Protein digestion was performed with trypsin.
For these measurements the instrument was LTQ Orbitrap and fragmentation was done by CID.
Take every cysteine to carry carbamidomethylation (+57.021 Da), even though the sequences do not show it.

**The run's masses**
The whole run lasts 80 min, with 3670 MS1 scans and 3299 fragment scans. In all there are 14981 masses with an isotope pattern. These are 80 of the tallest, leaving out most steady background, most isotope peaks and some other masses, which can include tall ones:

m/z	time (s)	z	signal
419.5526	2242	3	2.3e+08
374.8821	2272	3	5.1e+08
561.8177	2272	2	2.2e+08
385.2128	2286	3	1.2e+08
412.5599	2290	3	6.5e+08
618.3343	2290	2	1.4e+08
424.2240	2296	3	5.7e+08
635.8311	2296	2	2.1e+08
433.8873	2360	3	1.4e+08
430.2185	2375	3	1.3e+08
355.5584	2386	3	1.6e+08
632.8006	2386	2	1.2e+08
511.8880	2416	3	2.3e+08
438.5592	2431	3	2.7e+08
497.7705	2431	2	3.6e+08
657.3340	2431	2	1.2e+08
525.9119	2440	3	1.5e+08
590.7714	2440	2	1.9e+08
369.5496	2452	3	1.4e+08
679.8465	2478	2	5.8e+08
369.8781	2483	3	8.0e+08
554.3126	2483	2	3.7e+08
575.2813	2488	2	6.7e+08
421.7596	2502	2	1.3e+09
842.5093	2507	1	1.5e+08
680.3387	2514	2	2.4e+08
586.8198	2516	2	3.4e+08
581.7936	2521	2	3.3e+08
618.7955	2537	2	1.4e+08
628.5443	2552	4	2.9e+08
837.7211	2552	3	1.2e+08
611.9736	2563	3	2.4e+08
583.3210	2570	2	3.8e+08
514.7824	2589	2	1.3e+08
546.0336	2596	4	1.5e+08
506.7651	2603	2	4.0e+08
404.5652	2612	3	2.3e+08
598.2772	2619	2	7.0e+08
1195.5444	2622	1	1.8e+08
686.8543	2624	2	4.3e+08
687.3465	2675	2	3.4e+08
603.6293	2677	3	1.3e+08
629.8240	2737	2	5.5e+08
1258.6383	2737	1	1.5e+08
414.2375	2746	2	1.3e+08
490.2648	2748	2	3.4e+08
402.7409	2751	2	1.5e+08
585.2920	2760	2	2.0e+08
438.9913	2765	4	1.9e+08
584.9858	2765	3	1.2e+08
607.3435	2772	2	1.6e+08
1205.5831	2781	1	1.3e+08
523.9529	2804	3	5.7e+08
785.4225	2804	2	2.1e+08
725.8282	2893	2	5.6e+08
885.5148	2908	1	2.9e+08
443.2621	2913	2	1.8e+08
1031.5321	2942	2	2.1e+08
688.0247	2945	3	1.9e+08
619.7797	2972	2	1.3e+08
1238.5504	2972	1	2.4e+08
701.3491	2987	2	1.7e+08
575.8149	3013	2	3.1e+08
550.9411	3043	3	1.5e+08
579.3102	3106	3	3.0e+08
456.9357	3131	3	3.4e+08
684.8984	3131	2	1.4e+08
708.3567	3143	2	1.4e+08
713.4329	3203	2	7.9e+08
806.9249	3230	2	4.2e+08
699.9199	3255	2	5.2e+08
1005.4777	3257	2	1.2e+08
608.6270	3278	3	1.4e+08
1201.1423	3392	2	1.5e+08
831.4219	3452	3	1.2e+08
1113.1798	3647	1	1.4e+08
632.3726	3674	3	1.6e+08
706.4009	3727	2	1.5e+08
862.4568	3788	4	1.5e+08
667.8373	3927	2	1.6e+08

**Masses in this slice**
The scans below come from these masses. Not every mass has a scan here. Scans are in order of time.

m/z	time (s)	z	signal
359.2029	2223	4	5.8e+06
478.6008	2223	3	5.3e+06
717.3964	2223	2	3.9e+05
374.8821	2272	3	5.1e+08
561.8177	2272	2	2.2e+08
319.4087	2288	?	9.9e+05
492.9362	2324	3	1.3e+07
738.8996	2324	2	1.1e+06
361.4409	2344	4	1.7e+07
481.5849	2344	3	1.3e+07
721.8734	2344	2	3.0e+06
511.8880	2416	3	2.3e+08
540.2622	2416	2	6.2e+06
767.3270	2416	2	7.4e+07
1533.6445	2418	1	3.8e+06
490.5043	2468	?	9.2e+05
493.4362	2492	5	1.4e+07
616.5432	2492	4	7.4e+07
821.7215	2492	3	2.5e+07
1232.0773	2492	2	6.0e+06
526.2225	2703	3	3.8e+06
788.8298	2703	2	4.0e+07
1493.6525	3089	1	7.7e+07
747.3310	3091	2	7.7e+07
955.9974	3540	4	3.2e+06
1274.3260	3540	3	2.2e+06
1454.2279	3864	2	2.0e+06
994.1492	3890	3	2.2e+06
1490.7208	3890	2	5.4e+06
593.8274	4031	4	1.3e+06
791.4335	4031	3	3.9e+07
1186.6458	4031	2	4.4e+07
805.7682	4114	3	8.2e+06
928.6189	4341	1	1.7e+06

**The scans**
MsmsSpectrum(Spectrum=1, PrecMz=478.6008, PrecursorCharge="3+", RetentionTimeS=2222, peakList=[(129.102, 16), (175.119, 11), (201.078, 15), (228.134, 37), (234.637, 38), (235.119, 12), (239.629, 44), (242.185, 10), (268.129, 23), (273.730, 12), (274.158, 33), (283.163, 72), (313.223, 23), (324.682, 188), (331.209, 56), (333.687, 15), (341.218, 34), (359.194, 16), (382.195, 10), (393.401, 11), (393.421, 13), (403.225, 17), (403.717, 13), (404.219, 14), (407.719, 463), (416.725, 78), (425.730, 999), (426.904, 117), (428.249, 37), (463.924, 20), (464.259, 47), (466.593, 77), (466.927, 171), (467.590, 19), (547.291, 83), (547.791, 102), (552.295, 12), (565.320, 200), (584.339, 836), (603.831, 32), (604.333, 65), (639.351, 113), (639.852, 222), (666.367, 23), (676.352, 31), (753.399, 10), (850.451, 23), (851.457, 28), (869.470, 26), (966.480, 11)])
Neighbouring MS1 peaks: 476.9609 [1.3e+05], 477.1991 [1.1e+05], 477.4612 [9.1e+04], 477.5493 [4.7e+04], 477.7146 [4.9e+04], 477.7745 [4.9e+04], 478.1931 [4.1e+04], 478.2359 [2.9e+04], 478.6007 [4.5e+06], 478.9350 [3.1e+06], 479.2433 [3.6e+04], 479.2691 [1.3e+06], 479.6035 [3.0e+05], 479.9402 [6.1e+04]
Candidates:
#1 GVAIKDPSTPHGVR, probability 0.99
Ion assignments: 129.102 (a2); 175.119 (y1); 228.134 (b3); 234.637 (y4^2+); 235.119 (PH internal); 242.185 (IK internal); 283.163 (y5^2+); 313.223 (a4); 324.682 (y6-18^2+); 331.209 (y3); 333.687 (y6^2+); 341.218 (b4); 416.725 (y8-18^2+); 425.730 (y8^2+); 428.249 (AIKD internal); 547.291 (y10^2+); 547.791 (y10^2+ isotope); 552.295 (b11^2+); 565.320 (y5); 584.339 (b6); 603.831 (y11^2+); 639.351 (y12^2+); 666.367 (y6); 753.399 (y7); 850.451 (y8); 851.457 (b9-18); 869.470 (b9)

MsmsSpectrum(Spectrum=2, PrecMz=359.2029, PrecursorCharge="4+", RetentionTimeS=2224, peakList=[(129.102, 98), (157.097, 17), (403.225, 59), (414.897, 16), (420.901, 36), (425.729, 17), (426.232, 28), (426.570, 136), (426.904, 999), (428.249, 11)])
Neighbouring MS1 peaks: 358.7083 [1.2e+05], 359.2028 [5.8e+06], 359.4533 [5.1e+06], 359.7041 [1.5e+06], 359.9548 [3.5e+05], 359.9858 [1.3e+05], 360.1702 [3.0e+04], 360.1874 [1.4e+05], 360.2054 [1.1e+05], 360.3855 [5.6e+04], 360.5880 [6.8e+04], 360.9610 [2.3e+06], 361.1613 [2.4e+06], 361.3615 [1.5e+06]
Candidates:
#1 GVAIKDPSTPHGVR, probability 0.60
Ion assignments: 129.102 (a2); 157.097 (b2); 425.729 (y8^2+); 426.232 (b9-18^2+); 426.570 (y12^3+); 428.249 (AIKD internal)

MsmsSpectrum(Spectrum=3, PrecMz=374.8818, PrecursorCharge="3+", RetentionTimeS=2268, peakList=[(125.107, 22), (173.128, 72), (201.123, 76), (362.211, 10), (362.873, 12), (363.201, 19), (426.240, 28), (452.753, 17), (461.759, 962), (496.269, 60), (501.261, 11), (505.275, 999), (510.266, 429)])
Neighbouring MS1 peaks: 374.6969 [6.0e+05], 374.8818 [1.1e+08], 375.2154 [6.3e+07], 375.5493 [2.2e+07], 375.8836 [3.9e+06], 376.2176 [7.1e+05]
Candidates:
#1 LSAQYGSLRK, probability 0.90
Ion assignments: 173.128 (a2); 201.123 (b2); 362.211 (y6^2+); 426.240 (y7^2+); 452.753 (y8-18^2+); 461.759 (y8^2+); 496.269 (y9-18^2+); 505.275 (y9^2+)

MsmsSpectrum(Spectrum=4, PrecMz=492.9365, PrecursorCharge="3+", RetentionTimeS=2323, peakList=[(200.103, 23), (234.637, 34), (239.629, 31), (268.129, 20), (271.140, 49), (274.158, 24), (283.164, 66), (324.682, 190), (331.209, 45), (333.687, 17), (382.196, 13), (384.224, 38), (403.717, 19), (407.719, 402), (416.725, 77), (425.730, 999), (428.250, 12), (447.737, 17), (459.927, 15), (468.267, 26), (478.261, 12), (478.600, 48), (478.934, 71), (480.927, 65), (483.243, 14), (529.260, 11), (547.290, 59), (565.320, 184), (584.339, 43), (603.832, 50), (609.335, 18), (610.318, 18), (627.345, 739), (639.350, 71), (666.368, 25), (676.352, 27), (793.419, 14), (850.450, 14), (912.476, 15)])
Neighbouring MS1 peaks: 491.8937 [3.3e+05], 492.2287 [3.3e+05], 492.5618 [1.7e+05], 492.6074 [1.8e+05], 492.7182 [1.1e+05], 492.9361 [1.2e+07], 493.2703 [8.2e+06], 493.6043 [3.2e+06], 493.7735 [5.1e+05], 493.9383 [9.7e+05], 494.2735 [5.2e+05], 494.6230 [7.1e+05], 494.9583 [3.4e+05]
Relative to scan 1, the neutral mass is about 43.01 Da heavier. The peaks in common include scan 1's y5^2+, y6, y6^2+, y8, y8^2+, y10^2+, y11^2+ and y12^2+. Shifted by that mass: that scan's b3 to 271.140, b4 to 384.224, b6 to 627.345, b9 to 912.476.
Candidates:
#1 [Carbamyl]-GVAIKDPSTPHGVR, probability 0.85
Ion assignments: 200.103 (b2); 234.637 (y4^2+); 271.140 (b3); 283.164 (y5^2+); 324.682 (y6-18^2+); 331.209 (y3); 333.687 (y6^2+); 384.224 (b4); 416.725 (y8-18^2+); 425.730 (y8^2+); 428.250 (AIKD internal); 447.737 (b9-18^2+); 468.267 (y4); 483.243 (y9^2+); 547.290 (y10^2+); 565.320 (y5); 603.832 (y11^2+); 609.335 (b6-18); 610.318 (b6-17); 627.345 (b6); 639.350 (y12^2+); 666.368 (y6); 793.419 (b8-18); 850.450 (y8); 912.476 (b9)

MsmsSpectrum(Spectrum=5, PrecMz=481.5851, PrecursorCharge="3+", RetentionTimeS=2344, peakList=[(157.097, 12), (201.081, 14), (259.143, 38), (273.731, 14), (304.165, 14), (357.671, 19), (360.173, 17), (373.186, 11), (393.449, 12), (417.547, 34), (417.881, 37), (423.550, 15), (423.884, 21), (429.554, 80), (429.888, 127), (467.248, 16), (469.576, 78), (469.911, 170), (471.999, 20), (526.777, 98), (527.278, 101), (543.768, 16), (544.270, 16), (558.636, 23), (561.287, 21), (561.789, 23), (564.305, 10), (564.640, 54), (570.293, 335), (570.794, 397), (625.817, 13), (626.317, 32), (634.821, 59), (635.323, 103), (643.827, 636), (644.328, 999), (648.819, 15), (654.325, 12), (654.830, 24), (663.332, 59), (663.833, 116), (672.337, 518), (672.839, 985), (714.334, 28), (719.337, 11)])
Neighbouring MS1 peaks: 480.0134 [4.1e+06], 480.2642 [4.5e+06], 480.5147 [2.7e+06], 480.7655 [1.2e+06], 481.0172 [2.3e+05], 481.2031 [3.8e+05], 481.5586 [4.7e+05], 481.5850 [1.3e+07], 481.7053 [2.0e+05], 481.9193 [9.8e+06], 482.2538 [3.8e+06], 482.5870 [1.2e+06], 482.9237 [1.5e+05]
Candidates:
#1 VGFSTSSLHSHGVK, probability 0.90
Ion assignments: 157.097 (b2); 304.165 (b3); 373.186 (b4-18); 429.554 (y12^3+); 467.248 (y9-18^2+); 526.777 (y10^2+); 527.278 (y10^2+ isotope); 561.287 (y11-18^2+); 561.789 (y11-18^2+ isotope); 570.293 (y11^2+); 570.794 (y11^2+ isotope); 634.821 (y12-18^2+); 643.827 (y12^2+); 644.328 (y12^2+ isotope); 648.819 (b13^2+); 663.332 (y13-18^2+); 672.337 (y13^2+)

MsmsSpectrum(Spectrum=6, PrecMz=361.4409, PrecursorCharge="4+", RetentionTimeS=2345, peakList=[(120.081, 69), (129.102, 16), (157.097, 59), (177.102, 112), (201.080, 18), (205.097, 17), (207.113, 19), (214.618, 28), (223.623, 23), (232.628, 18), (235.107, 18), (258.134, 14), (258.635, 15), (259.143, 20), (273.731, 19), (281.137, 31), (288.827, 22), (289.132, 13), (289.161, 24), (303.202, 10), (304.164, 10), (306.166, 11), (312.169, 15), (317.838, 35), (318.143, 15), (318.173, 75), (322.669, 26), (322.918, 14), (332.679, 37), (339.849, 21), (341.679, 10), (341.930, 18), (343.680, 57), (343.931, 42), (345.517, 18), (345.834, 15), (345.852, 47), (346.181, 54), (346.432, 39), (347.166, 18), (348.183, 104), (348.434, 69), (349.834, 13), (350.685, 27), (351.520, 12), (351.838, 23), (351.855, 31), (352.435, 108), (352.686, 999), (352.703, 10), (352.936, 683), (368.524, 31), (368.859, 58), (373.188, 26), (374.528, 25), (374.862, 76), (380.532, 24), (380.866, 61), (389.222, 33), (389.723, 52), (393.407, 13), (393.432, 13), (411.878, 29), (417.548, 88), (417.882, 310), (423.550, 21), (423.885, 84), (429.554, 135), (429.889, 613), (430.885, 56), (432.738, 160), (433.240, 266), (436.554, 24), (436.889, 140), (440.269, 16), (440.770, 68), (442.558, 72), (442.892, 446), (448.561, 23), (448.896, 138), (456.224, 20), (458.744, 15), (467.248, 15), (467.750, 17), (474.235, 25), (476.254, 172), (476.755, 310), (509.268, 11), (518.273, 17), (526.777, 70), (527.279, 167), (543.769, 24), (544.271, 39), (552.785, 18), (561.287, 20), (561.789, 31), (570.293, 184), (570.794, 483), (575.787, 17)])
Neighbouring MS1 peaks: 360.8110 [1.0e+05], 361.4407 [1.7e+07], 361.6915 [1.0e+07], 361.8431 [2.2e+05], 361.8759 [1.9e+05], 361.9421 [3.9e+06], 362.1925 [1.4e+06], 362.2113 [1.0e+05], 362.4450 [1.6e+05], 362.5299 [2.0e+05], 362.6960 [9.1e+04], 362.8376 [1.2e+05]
Same neutral mass as scan 5, at another charge and at about the same time. The peaks in common include scan 5's b2, b3, y10^2+, y11^2+ and y12^3+.
Candidates:
#1 VGFSTSSLHSHGVK, probability 0.99
Ion assignments: 120.081 (immonium F); 129.102 (a2); 157.097 (b2); 288.827 (y8^3+); 303.202 (y3); 304.164 (b3); 317.838 (y9^3+); 332.679 (y6^2+); 351.520 (y10^3+); 373.188 (b4-18); 380.532 (y11^3+); 389.222 (y7^2+); 429.554 (y12^3+); 432.738 (y8^2+); 448.561 (y13^3+); 467.248 (y9-18^2+); 467.750 (y9-18^2+ isotope); 474.235 (b5-18); 476.254 (y9^2+); 526.777 (y10^2+); 561.287 (y11-18^2+); 570.293 (y11^2+)

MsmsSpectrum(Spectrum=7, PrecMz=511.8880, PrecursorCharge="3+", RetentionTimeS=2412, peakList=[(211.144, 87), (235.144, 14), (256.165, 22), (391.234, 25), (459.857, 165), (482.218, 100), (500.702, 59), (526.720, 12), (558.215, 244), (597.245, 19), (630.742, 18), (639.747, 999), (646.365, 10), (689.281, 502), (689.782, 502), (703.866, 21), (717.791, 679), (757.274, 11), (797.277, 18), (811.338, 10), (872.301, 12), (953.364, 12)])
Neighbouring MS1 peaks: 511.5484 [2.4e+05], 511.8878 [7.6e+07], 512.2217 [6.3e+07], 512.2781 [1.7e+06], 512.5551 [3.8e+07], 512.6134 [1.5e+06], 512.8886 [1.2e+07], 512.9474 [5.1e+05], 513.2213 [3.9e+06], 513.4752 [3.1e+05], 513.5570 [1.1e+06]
Candidates:
#1 VGVYDKDCDCFR, probability 0.99
Ion assignments: 256.165 (b3); 459.857 (y10^3+); 482.218 (y3); 500.702 (y7^2+); 526.720 (b9^2+); 558.215 (y8^2+); 597.245 (y4); 630.742 (y9-18^2+); 639.747 (y9^2+); 689.281 (y10^2+); 689.782 (y10^2+ isotope); 717.791 (y11^2+); 757.274 (y5); 872.301 (y6)

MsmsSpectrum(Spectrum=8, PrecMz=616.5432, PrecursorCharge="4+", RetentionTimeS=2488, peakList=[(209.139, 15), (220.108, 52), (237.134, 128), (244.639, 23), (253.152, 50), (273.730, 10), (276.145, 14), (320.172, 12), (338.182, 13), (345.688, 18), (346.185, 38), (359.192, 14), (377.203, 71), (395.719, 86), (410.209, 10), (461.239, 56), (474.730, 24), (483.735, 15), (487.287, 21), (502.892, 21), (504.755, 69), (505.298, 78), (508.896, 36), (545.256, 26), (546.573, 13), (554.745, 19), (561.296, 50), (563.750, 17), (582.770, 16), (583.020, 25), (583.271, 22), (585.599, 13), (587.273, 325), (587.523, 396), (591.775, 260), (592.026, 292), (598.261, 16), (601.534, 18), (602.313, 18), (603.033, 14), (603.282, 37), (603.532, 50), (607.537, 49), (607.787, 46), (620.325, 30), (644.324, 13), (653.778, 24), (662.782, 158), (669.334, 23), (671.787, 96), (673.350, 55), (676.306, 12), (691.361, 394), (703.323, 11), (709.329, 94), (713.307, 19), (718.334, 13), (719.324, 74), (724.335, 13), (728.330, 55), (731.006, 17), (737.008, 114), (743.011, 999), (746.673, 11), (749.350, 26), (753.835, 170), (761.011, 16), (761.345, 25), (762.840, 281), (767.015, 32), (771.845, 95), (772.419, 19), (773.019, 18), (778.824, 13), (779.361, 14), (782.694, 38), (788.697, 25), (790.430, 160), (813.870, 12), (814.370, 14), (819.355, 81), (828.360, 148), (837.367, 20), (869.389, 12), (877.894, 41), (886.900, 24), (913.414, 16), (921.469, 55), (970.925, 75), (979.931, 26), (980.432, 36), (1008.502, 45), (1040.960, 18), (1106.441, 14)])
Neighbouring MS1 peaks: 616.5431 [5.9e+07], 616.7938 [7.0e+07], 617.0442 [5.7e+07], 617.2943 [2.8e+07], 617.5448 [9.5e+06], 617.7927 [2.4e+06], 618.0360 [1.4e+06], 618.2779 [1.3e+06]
Candidates:
#1 VHTVRDEECSELSMVADKTEK, probability 0.99
Ion assignments: 209.139 (a2); 237.134 (b2); 244.639 (y4-17^2+); 253.152 (y4^2+); 320.172 (b3-18); 338.182 (b3); 345.688 (b6-18^2+); 346.185 (y6^2+); 359.192 (y3-18); 377.203 (y3); 395.719 (y7^2+); 410.209 (b7-18^2+); 461.239 (y8^2+); 474.730 (b8-18^2+); 483.735 (b8^2+); 487.287 (y4-18); 504.755 (y9^2+); 505.298 (y4); 554.745 (b9-18^2+); 561.296 (y10^2+); 563.750 (b9^2+); 591.775 (y20^4+); 592.026 (y20^4+ isotope); 598.261 (b10-18^2+); 602.313 (y5-18); 620.325 (y5); 662.782 (b11-18^2+); 669.334 (y12^2+); 671.787 (b11^2+); 673.350 (y6-18); 676.306 (y17^3+); 691.361 (y6); 709.329 (y18^3+); 719.324 (b12-18^2+); 728.330 (b12^2+); 743.011 (y19^3+); 749.350 (y13^2+); 762.840 (b13-18^2+); 771.845 (b13^2+); 772.419 (y7-18); 773.019 (b20^3+); 788.697 (y20^3+); 790.430 (y7); 813.870 (y14^2+); 814.370 (y14^2+ isotope); 828.360 (b14-18^2+); 837.367 (b14^2+); 869.389 (y15-18^2+); 877.894 (b15-18^2+); 886.900 (b15^2+); 913.414 (b16-18^2+); 921.469 (y8); 970.925 (b17-18^2+); 979.931 (b17^2+); 980.432 (b17^2+ isotope); 1008.502 (y9)

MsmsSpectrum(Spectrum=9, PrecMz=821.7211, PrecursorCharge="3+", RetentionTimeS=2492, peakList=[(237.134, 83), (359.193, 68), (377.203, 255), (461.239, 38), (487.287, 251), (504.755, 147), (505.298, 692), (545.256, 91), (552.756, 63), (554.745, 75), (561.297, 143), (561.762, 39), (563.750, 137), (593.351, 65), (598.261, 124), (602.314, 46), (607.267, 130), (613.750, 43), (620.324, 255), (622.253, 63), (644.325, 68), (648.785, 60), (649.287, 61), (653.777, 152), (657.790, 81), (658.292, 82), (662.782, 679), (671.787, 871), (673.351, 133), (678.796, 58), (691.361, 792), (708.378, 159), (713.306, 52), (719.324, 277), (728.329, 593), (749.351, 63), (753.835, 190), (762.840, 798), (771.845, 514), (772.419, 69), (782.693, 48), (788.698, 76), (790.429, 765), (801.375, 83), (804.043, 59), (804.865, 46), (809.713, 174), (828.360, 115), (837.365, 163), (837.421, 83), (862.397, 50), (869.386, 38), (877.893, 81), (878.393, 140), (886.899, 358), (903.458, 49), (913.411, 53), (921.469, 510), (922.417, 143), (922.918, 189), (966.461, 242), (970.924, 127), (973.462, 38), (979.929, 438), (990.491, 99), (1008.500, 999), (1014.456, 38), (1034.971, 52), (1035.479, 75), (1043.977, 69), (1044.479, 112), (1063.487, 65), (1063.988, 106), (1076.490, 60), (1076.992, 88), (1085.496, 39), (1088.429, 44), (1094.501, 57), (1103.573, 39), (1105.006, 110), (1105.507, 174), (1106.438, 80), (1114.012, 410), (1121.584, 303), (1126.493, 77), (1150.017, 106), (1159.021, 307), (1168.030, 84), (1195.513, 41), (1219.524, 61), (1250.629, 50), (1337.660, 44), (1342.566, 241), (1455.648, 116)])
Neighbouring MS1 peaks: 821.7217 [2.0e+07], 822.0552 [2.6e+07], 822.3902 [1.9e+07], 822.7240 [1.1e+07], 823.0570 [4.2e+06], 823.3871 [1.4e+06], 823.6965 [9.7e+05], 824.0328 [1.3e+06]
Same neutral mass as scan 8, in a different charge state and at about the same time. Shared peaks include that scan's y7, y8, y8^2+, y9, y9^2+, y10^2+, y13^2+ and y20^3+.
Candidates:
#1 VHTVRDEECSELSMVADKTEK, probability 0.99
Ion assignments: 237.134 (b2); 359.193 (y3-18); 377.203 (y3); 461.239 (y8^2+); 487.287 (y4-18); 504.755 (y9^2+); 505.298 (y4); 554.745 (b9-18^2+); 561.297 (y10^2+); 563.750 (b9^2+); 593.351 (b5); 598.261 (b10-18^2+); 602.314 (y5-18); 607.267 (b10^2+); 620.324 (y5); 662.782 (b11-18^2+); 671.787 (b11^2+); 673.351 (y6-18); 691.361 (y6); 708.378 (b6); 719.324 (b12-18^2+); 728.329 (b12^2+); 749.351 (y13^2+); 762.840 (b13-18^2+); 771.845 (b13^2+); 772.419 (y7-18); 788.698 (y20^3+); 790.429 (y7); 804.865 (y14-18^2+); 828.360 (b14-18^2+); 837.365 (b14^2+); 837.421 (b7); 869.386 (y15-18^2+); 877.893 (b15-18^2+); 878.393 (y15^2+); 886.899 (b15^2+); 903.458 (y8-18); 913.411 (b16-18^2+); 921.469 (y8); 922.417 (b16^2+); 922.918 (b16^2+ isotope); 966.461 (b8); 970.924 (b17-18^2+); 979.929 (b17^2+); 990.491 (y9-18); 1008.500 (y9); 1034.971 (b18-18^2+); 1035.479 (b18-18^2+ isotope); 1043.977 (b18^2+); 1044.479 (b18^2+ isotope); 1063.487 (y18^2+); 1063.988 (y18^2+ isotope); 1085.496 (b19-18^2+); 1094.501 (b19^2+); 1103.573 (y10-18); 1105.006 (y19-18^2+); 1105.507 (y19-17^2+); 1114.012 (y19^2+); 1121.584 (y10); 1126.493 (b9); 1150.017 (b20-18^2+); 1159.021 (b20^2+); 1195.513 (b10-18); 1250.629 (y11); 1337.660 (y12); 1342.566 (b11); 1455.648 (b12)

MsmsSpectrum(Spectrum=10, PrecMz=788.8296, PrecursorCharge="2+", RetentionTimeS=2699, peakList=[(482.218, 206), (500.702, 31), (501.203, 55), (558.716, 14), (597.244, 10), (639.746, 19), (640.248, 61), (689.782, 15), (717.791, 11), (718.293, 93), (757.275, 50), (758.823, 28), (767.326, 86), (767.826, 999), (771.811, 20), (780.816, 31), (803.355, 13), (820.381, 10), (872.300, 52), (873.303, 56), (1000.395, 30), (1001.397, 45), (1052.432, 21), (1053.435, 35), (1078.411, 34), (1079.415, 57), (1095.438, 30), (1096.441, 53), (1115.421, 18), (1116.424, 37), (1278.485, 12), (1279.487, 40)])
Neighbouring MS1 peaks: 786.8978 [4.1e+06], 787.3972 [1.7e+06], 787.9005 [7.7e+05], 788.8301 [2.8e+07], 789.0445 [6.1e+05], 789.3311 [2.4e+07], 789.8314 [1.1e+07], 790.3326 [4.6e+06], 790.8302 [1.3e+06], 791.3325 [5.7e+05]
Relative to scan 7, this peptide measures about 43.00 Da heavier. The peaks in common include scan 7's y3, y4, y5, y6, y7^2+, y9^2+ and y11^2+.
Candidates:
#1 [Carbamyl]-VGVYDKDCDCFR, probability 0.90
Ion assignments: 482.218 (y3); 500.702 (y7^2+); 597.244 (y4); 639.746 (y9^2+); 717.791 (y11^2+); 757.275 (y5); 803.355 (b7-17); 820.381 (b7); 872.300 (y6); 873.303 (y6 isotope); 1000.395 (y7); 1078.411 (b9-17); 1095.438 (b9); 1115.421 (y8); 1278.485 (y9)

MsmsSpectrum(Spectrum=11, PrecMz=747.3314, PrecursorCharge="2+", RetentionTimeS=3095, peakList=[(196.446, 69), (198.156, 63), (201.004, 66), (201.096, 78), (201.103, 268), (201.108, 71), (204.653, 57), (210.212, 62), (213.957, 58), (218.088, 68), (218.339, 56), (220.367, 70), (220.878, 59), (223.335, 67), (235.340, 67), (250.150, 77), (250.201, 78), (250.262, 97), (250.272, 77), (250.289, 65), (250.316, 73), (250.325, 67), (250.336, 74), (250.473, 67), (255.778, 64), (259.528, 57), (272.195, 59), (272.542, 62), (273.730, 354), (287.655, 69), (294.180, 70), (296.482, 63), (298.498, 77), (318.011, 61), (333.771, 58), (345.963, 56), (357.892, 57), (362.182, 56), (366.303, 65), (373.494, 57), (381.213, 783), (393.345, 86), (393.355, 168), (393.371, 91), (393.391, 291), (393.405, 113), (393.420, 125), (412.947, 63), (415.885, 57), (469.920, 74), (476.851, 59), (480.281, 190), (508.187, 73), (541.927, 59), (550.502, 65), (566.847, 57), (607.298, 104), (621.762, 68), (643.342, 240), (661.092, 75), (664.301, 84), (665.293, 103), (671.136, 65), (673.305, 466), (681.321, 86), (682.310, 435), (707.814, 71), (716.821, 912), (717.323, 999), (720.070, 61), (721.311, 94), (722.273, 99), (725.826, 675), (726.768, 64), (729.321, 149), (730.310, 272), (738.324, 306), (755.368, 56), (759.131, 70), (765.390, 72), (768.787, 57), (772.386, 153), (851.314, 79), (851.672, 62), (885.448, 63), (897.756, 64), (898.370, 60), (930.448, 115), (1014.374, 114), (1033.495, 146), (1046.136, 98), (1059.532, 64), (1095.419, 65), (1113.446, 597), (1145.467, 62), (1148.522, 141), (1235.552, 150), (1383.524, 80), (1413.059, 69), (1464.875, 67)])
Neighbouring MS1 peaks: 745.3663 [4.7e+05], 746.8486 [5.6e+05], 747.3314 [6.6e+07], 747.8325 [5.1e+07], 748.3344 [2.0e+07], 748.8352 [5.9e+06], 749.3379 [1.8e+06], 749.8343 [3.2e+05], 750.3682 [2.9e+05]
Candidates:
#1 [Carbamyl]-SQSDNFEYVSFK, probability 0.90
Ion assignments: 294.180 (y2); 381.213 (y3); 480.281 (y4); 643.342 (y5); 673.305 (y11-18^2+); 682.310 (y11^2+); 722.273 (b6); 738.324 (precursor-18^2+); 772.386 (y6); 851.314 (b7); 1014.374 (b8); 1033.495 (y8); 1113.446 (b9); 1148.522 (y9); 1235.552 (y10)

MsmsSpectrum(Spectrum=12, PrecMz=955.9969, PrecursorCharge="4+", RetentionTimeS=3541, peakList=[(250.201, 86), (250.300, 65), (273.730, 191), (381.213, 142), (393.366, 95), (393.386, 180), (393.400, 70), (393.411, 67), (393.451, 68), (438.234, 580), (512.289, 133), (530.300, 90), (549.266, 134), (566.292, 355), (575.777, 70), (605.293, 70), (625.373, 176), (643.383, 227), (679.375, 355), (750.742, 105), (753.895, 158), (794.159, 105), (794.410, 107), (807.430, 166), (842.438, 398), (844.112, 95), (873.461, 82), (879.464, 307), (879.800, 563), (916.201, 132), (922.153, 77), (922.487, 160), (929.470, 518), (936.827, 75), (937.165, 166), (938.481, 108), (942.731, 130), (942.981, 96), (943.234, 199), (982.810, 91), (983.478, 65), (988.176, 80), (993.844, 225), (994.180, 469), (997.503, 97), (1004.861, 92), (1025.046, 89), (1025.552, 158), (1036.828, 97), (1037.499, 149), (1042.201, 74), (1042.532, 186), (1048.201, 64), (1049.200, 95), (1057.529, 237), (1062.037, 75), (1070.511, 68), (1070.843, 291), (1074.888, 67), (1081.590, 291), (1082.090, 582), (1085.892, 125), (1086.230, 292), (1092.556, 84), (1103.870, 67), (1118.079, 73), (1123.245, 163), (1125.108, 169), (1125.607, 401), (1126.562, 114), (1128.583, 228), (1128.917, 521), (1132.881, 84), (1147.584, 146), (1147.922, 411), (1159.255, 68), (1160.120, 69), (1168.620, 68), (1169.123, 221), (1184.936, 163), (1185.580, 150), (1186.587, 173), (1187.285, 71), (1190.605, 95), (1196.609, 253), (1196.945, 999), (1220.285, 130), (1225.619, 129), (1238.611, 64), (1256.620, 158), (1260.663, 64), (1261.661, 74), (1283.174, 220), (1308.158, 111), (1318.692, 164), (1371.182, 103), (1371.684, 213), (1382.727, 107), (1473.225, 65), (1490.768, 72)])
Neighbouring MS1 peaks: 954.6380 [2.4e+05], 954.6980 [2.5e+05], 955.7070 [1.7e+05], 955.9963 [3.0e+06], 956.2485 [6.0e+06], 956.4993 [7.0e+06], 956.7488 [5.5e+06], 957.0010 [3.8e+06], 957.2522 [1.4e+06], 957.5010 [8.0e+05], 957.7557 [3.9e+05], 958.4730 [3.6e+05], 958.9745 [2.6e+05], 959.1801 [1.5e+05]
Candidates:
#1 MITLAIPVNKPGRFESFFLSSTQAQQSYLQGFSK, probability 0.99
Ion assignments: 381.213 (y3); 438.234 (y4); 512.289 (b5-18); 530.300 (b5); 549.266 (y5-17); 566.292 (y5); 625.373 (b6-18); 643.383 (b6); 679.375 (y6); 842.438 (y7); 879.464 (b24^3+); 879.800 (b24^3+ isotope); 922.153 (b25^3+); 922.487 (b25^3+ isotope); 929.470 (y8); 993.844 (b27^3+); 994.180 (b27^3+ isotope); 1025.046 (b18^2+); 1025.552 (b18^2+ isotope); 1048.201 (b28^3+); 1057.529 (y9); 1081.590 (b19^2+); 1082.090 (b19^2+ isotope); 1085.892 (b29^3+); 1086.230 (b29^3+ isotope); 1125.108 (b20^2+); 1125.607 (b20^2+ isotope); 1128.583 (b30^3+); 1128.917 (b30^3+ isotope); 1147.584 (b31^3+); 1147.922 (b31^3+ isotope); 1159.255 (y31^3+); 1160.120 (b21-17^2+); 1168.620 (b21^2+); 1185.580 (y10); 1186.587 (y10 isotope); 1196.609 (b32^3+); 1196.945 (b32^3+ isotope); 1225.619 (b33^3+); 1238.611 (y11-18); 1256.620 (y11); 1283.174 (b23^2+); 1318.692 (b24^2+); 1382.727 (b25^2+)

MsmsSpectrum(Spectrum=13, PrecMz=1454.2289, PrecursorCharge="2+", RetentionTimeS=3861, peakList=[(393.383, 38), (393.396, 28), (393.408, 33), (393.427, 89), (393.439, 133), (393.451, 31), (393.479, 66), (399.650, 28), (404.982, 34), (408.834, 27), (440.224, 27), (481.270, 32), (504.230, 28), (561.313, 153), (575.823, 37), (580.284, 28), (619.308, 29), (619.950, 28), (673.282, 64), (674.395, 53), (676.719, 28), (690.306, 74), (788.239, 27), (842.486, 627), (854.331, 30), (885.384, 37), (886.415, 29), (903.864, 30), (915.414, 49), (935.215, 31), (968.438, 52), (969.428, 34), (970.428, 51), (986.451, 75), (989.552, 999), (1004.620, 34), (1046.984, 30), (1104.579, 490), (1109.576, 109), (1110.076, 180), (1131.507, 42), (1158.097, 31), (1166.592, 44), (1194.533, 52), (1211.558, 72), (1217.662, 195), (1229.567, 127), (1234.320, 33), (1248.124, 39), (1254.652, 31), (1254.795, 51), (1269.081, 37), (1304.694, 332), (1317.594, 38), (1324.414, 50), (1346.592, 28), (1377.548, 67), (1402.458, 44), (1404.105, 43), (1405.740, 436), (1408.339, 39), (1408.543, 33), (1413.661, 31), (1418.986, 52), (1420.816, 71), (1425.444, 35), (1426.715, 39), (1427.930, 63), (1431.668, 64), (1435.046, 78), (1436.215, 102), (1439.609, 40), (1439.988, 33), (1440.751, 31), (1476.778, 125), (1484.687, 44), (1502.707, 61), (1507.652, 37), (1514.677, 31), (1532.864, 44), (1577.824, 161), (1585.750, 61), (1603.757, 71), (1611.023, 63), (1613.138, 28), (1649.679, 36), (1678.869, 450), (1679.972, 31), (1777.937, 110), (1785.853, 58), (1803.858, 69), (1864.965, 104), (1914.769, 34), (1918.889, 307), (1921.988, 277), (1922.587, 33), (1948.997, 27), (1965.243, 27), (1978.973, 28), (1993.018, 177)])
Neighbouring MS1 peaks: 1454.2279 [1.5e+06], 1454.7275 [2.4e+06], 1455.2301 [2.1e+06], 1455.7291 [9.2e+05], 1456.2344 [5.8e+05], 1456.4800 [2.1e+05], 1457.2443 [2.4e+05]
Candidates:
#1 SPDIYNPQAGSVTTATSLDFPALSWLR, probability 0.99
Ion assignments: 561.313 (y4); 673.282 (b6-17); 674.395 (y5); 690.306 (b6); 842.486 (y7); 915.414 (b8); 968.438 (b9-18); 969.428 (b9-17); 986.451 (b9); 989.552 (y8); 1104.579 (y9); 1109.576 (y21^2+); 1110.076 (y21^2+ isotope); 1166.592 (y22^2+); 1211.558 (b12-18); 1217.662 (y10); 1229.567 (b12); 1248.124 (y23^2+); 1304.694 (y11); 1405.740 (y12); 1413.661 (b14-18); 1431.668 (b14); 1476.778 (y13); 1484.687 (b15-18); 1502.707 (b15); 1577.824 (y14); 1585.750 (b16-18); 1603.757 (b16); 1678.869 (y15); 1777.937 (y16); 1785.853 (b18-18); 1803.858 (b18); 1864.965 (y17); 1918.889 (b19); 1921.988 (y18); 1993.018 (y19)

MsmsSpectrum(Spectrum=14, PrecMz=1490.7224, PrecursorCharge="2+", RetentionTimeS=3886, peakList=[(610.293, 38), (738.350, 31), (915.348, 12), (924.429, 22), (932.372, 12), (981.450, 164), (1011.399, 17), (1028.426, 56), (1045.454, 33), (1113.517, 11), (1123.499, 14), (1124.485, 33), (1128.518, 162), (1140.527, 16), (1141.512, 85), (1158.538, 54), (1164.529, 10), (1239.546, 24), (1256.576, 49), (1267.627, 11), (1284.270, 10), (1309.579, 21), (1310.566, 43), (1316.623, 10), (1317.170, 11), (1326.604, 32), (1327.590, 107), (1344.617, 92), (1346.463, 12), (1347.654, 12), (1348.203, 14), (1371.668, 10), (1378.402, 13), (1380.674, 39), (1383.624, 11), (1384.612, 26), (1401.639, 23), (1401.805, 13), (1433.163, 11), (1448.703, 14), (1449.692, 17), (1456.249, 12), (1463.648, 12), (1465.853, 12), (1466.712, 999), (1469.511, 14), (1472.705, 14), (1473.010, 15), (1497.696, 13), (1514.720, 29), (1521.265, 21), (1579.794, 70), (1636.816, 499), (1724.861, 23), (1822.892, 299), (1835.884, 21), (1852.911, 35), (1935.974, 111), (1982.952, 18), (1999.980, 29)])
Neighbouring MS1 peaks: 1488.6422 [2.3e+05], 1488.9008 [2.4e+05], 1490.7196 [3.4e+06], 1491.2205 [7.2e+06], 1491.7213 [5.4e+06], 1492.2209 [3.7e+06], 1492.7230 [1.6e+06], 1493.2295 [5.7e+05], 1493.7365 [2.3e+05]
Candidates:
#1 YGPENEQNLLWGLPLQFGWQYQSGR, probability 0.99
Ion assignments: 610.293 (y5); 738.350 (y6); 915.348 (b8-17); 924.429 (y7); 932.372 (b8); 981.450 (y8); 1028.426 (b9-17); 1045.454 (b9); 1128.518 (y9); 1140.527 (b10-18); 1141.512 (b10-17); 1158.538 (b10); 1239.546 (y10-17); 1256.576 (y10); 1267.627 (y21^2+); 1316.623 (a11); 1326.604 (b11-18); 1327.590 (b11-17); 1344.617 (b11); 1371.668 (y23-18^2+); 1380.674 (y23^2+); 1383.624 (b12-18); 1384.612 (b12-17); 1401.639 (b12); 1448.703 (y12-18); 1449.692 (y12-17); 1466.712 (y12); 1497.696 (b13-17); 1514.720 (b13); 1579.794 (y13); 1636.816 (y14); 1724.861 (b15); 1822.892 (y15); 1835.884 (b16-17); 1852.911 (b16); 1935.974 (y16); 1982.952 (b17-17); 1999.980 (b17)

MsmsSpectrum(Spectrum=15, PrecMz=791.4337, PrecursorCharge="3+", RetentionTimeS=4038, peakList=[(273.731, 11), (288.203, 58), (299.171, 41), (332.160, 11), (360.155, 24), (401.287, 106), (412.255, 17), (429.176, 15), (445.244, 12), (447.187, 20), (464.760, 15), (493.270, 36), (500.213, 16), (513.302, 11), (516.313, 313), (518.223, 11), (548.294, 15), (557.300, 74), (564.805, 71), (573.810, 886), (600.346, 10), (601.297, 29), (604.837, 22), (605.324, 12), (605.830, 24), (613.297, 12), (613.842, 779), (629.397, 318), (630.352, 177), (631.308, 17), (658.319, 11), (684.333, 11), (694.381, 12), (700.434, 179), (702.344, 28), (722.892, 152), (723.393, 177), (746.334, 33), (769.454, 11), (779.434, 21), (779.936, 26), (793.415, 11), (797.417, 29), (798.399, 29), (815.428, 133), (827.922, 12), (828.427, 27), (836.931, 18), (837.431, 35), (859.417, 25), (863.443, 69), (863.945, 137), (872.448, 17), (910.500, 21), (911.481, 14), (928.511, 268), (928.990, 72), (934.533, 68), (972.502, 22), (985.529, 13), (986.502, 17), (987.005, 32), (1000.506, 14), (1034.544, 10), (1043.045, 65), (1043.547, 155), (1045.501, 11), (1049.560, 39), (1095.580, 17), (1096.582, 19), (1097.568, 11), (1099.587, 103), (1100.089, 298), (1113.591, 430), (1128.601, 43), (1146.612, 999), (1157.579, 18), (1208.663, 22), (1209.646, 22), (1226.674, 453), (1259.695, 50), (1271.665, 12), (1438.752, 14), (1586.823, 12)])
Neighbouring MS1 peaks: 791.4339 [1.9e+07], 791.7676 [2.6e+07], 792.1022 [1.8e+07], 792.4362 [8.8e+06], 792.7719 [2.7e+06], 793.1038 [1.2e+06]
Candidates:
#1 IPEFNTIIGQLPDFSAIDLIR, probability 0.95
Ion assignments: 288.203 (y2); 299.171 (IGQ internal); 360.155 (PDF internal); 401.287 (y3); 412.255 (IIGQ internal); 447.187 (PDFS internal); 516.313 (y4); 518.223 (PDFSA internal); 564.805 (y10-18^2+); 573.810 (y10^2+); 601.297 (b5); 629.397 (y5); 630.352 (y11^2+); 631.308 (PDFSAI internal); 684.333 (b6-18); 694.381 (y12^2+); 700.434 (y6); 702.344 (b6); 722.892 (y13^2+); 723.393 (y13^2+ isotope); 769.454 (y7-18); 779.434 (y14^2+); 779.936 (y14^2+ isotope); 797.417 (b7-18); 798.399 (b7-17); 815.428 (b7); 910.500 (b8-18); 911.481 (b8-17); 928.511 (b8); 934.533 (y8); 985.529 (b9); 1049.560 (y9); 1095.580 (b10-18); 1096.582 (b10-18 isotope); 1113.591 (b10); 1128.601 (y10-18); 1146.612 (y10); 1208.663 (b11-18); 1209.646 (b11-17); 1226.674 (b11); 1259.695 (y11); 1438.752 (b13)

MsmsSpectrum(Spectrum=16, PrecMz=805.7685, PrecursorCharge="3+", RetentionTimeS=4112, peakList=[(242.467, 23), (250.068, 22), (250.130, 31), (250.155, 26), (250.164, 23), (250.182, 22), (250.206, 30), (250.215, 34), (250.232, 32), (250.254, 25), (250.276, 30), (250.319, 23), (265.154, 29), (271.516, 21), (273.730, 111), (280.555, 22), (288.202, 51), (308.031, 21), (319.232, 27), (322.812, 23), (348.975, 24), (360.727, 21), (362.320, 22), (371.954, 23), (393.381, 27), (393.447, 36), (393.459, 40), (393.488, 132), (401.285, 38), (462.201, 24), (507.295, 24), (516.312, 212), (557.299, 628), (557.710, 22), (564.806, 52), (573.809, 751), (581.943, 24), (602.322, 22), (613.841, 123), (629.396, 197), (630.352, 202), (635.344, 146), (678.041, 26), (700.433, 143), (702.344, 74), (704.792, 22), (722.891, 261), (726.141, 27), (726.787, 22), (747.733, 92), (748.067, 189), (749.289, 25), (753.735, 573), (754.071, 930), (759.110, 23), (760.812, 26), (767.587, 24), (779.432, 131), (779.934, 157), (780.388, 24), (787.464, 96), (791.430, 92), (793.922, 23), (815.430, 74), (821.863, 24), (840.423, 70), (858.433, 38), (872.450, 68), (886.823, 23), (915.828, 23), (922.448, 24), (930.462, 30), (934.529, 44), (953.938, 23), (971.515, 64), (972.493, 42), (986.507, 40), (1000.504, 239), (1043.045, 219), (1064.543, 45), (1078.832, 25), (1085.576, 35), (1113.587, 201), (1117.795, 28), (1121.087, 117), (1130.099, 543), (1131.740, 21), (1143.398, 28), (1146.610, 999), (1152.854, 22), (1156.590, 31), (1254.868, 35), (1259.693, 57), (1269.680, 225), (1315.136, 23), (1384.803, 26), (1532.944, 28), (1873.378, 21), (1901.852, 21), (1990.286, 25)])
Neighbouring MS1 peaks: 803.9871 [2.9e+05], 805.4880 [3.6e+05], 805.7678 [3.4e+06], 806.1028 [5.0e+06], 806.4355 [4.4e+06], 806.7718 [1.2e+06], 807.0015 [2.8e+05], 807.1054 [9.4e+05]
Compared with scan 15, this peptide measures about 43.00 Da heavier. Recurring here: that scan's y6, y8, y10, y10^2+, y11, y11^2+, y13^2+ and y14^2+. Shifted by that mass: scan 15's b7 to 858.433, b8 to 971.515, b10 to 1156.590, b11 to 1269.680.
Candidates:
#1 [Carbamyl]-IPEFNTIIGQLPDFSAIDLIR, probability 0.70
Ion assignments: 288.202 (y2); 401.285 (y3); 516.312 (y4); 564.806 (y10-18^2+); 573.809 (y10^2+); 629.396 (y5); 630.352 (y11^2+); 700.433 (y6); 702.344 (PEFNTI internal); 722.891 (y13^2+); 753.735 (y20^3+); 754.071 (y20^3+ isotope); 779.432 (y14^2+); 779.934 (y14^2+ isotope); 787.464 (y7); 840.423 (b7-18); 858.433 (b7); 934.529 (y8); 971.515 (b8); 1121.087 (y20-18^2+); 1130.099 (y20^2+); 1146.610 (y10); 1156.590 (b10); 1259.693 (y11); 1269.680 (b11)

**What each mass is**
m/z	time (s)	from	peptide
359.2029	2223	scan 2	GVAIKDPSTPHGVR (uncertain)
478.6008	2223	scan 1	GVAIKDPSTPHGVR
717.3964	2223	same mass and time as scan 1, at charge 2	GVAIKDPSTPHGVR
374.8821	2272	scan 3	LSAQYGSLRK
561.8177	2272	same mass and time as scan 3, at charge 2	LSAQYGSLRK
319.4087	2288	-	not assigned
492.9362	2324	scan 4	[Carbamyl]-GVAIKDPSTPHGVR
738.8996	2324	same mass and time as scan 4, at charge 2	[Carbamyl]-GVAIKDPSTPHGVR
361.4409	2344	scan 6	VGFSTSSLHSHGVK
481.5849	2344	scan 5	VGFSTSSLHSHGVK
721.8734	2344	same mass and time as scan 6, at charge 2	VGFSTSSLHSHGVK
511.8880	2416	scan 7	VGVYDKDCDCFR
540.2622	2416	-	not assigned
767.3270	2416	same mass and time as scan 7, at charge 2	VGVYDKDCDCFR
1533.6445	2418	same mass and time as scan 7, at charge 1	VGVYDKDCDCFR
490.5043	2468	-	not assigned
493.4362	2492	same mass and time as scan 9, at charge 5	VHTVRDEECSELSMVADKTEK
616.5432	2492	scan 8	VHTVRDEECSELSMVADKTEK
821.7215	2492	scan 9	VHTVRDEECSELSMVADKTEK
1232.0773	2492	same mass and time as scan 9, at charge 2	VHTVRDEECSELSMVADKTEK
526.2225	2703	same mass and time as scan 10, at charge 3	[Carbamyl]-VGVYDKDCDCFR
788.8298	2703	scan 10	[Carbamyl]-VGVYDKDCDCFR
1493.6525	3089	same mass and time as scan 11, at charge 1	[Carbamyl]-SQSDNFEYVSFK
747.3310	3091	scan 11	[Carbamyl]-SQSDNFEYVSFK
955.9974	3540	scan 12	MITLAIPVNKPGRFESFFLSSTQAQQSYLQGFSK
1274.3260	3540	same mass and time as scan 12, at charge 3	MITLAIPVNKPGRFESFFLSSTQAQQSYLQGFSK
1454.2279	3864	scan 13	SPDIYNPQAGSVTTATSLDFPALSWLR
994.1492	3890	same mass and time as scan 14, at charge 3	YGPENEQNLLWGLPLQFGWQYQSGR
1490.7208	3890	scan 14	YGPENEQNLLWGLPLQFGWQYQSGR
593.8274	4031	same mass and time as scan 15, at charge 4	IPEFNTIIGQLPDFSAIDLIR
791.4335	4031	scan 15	IPEFNTIIGQLPDFSAIDLIR
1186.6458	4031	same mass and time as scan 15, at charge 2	IPEFNTIIGQLPDFSAIDLIR
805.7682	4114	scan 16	[Carbamyl]-IPEFNTIIGQLPDFSAIDLIR (uncertain)
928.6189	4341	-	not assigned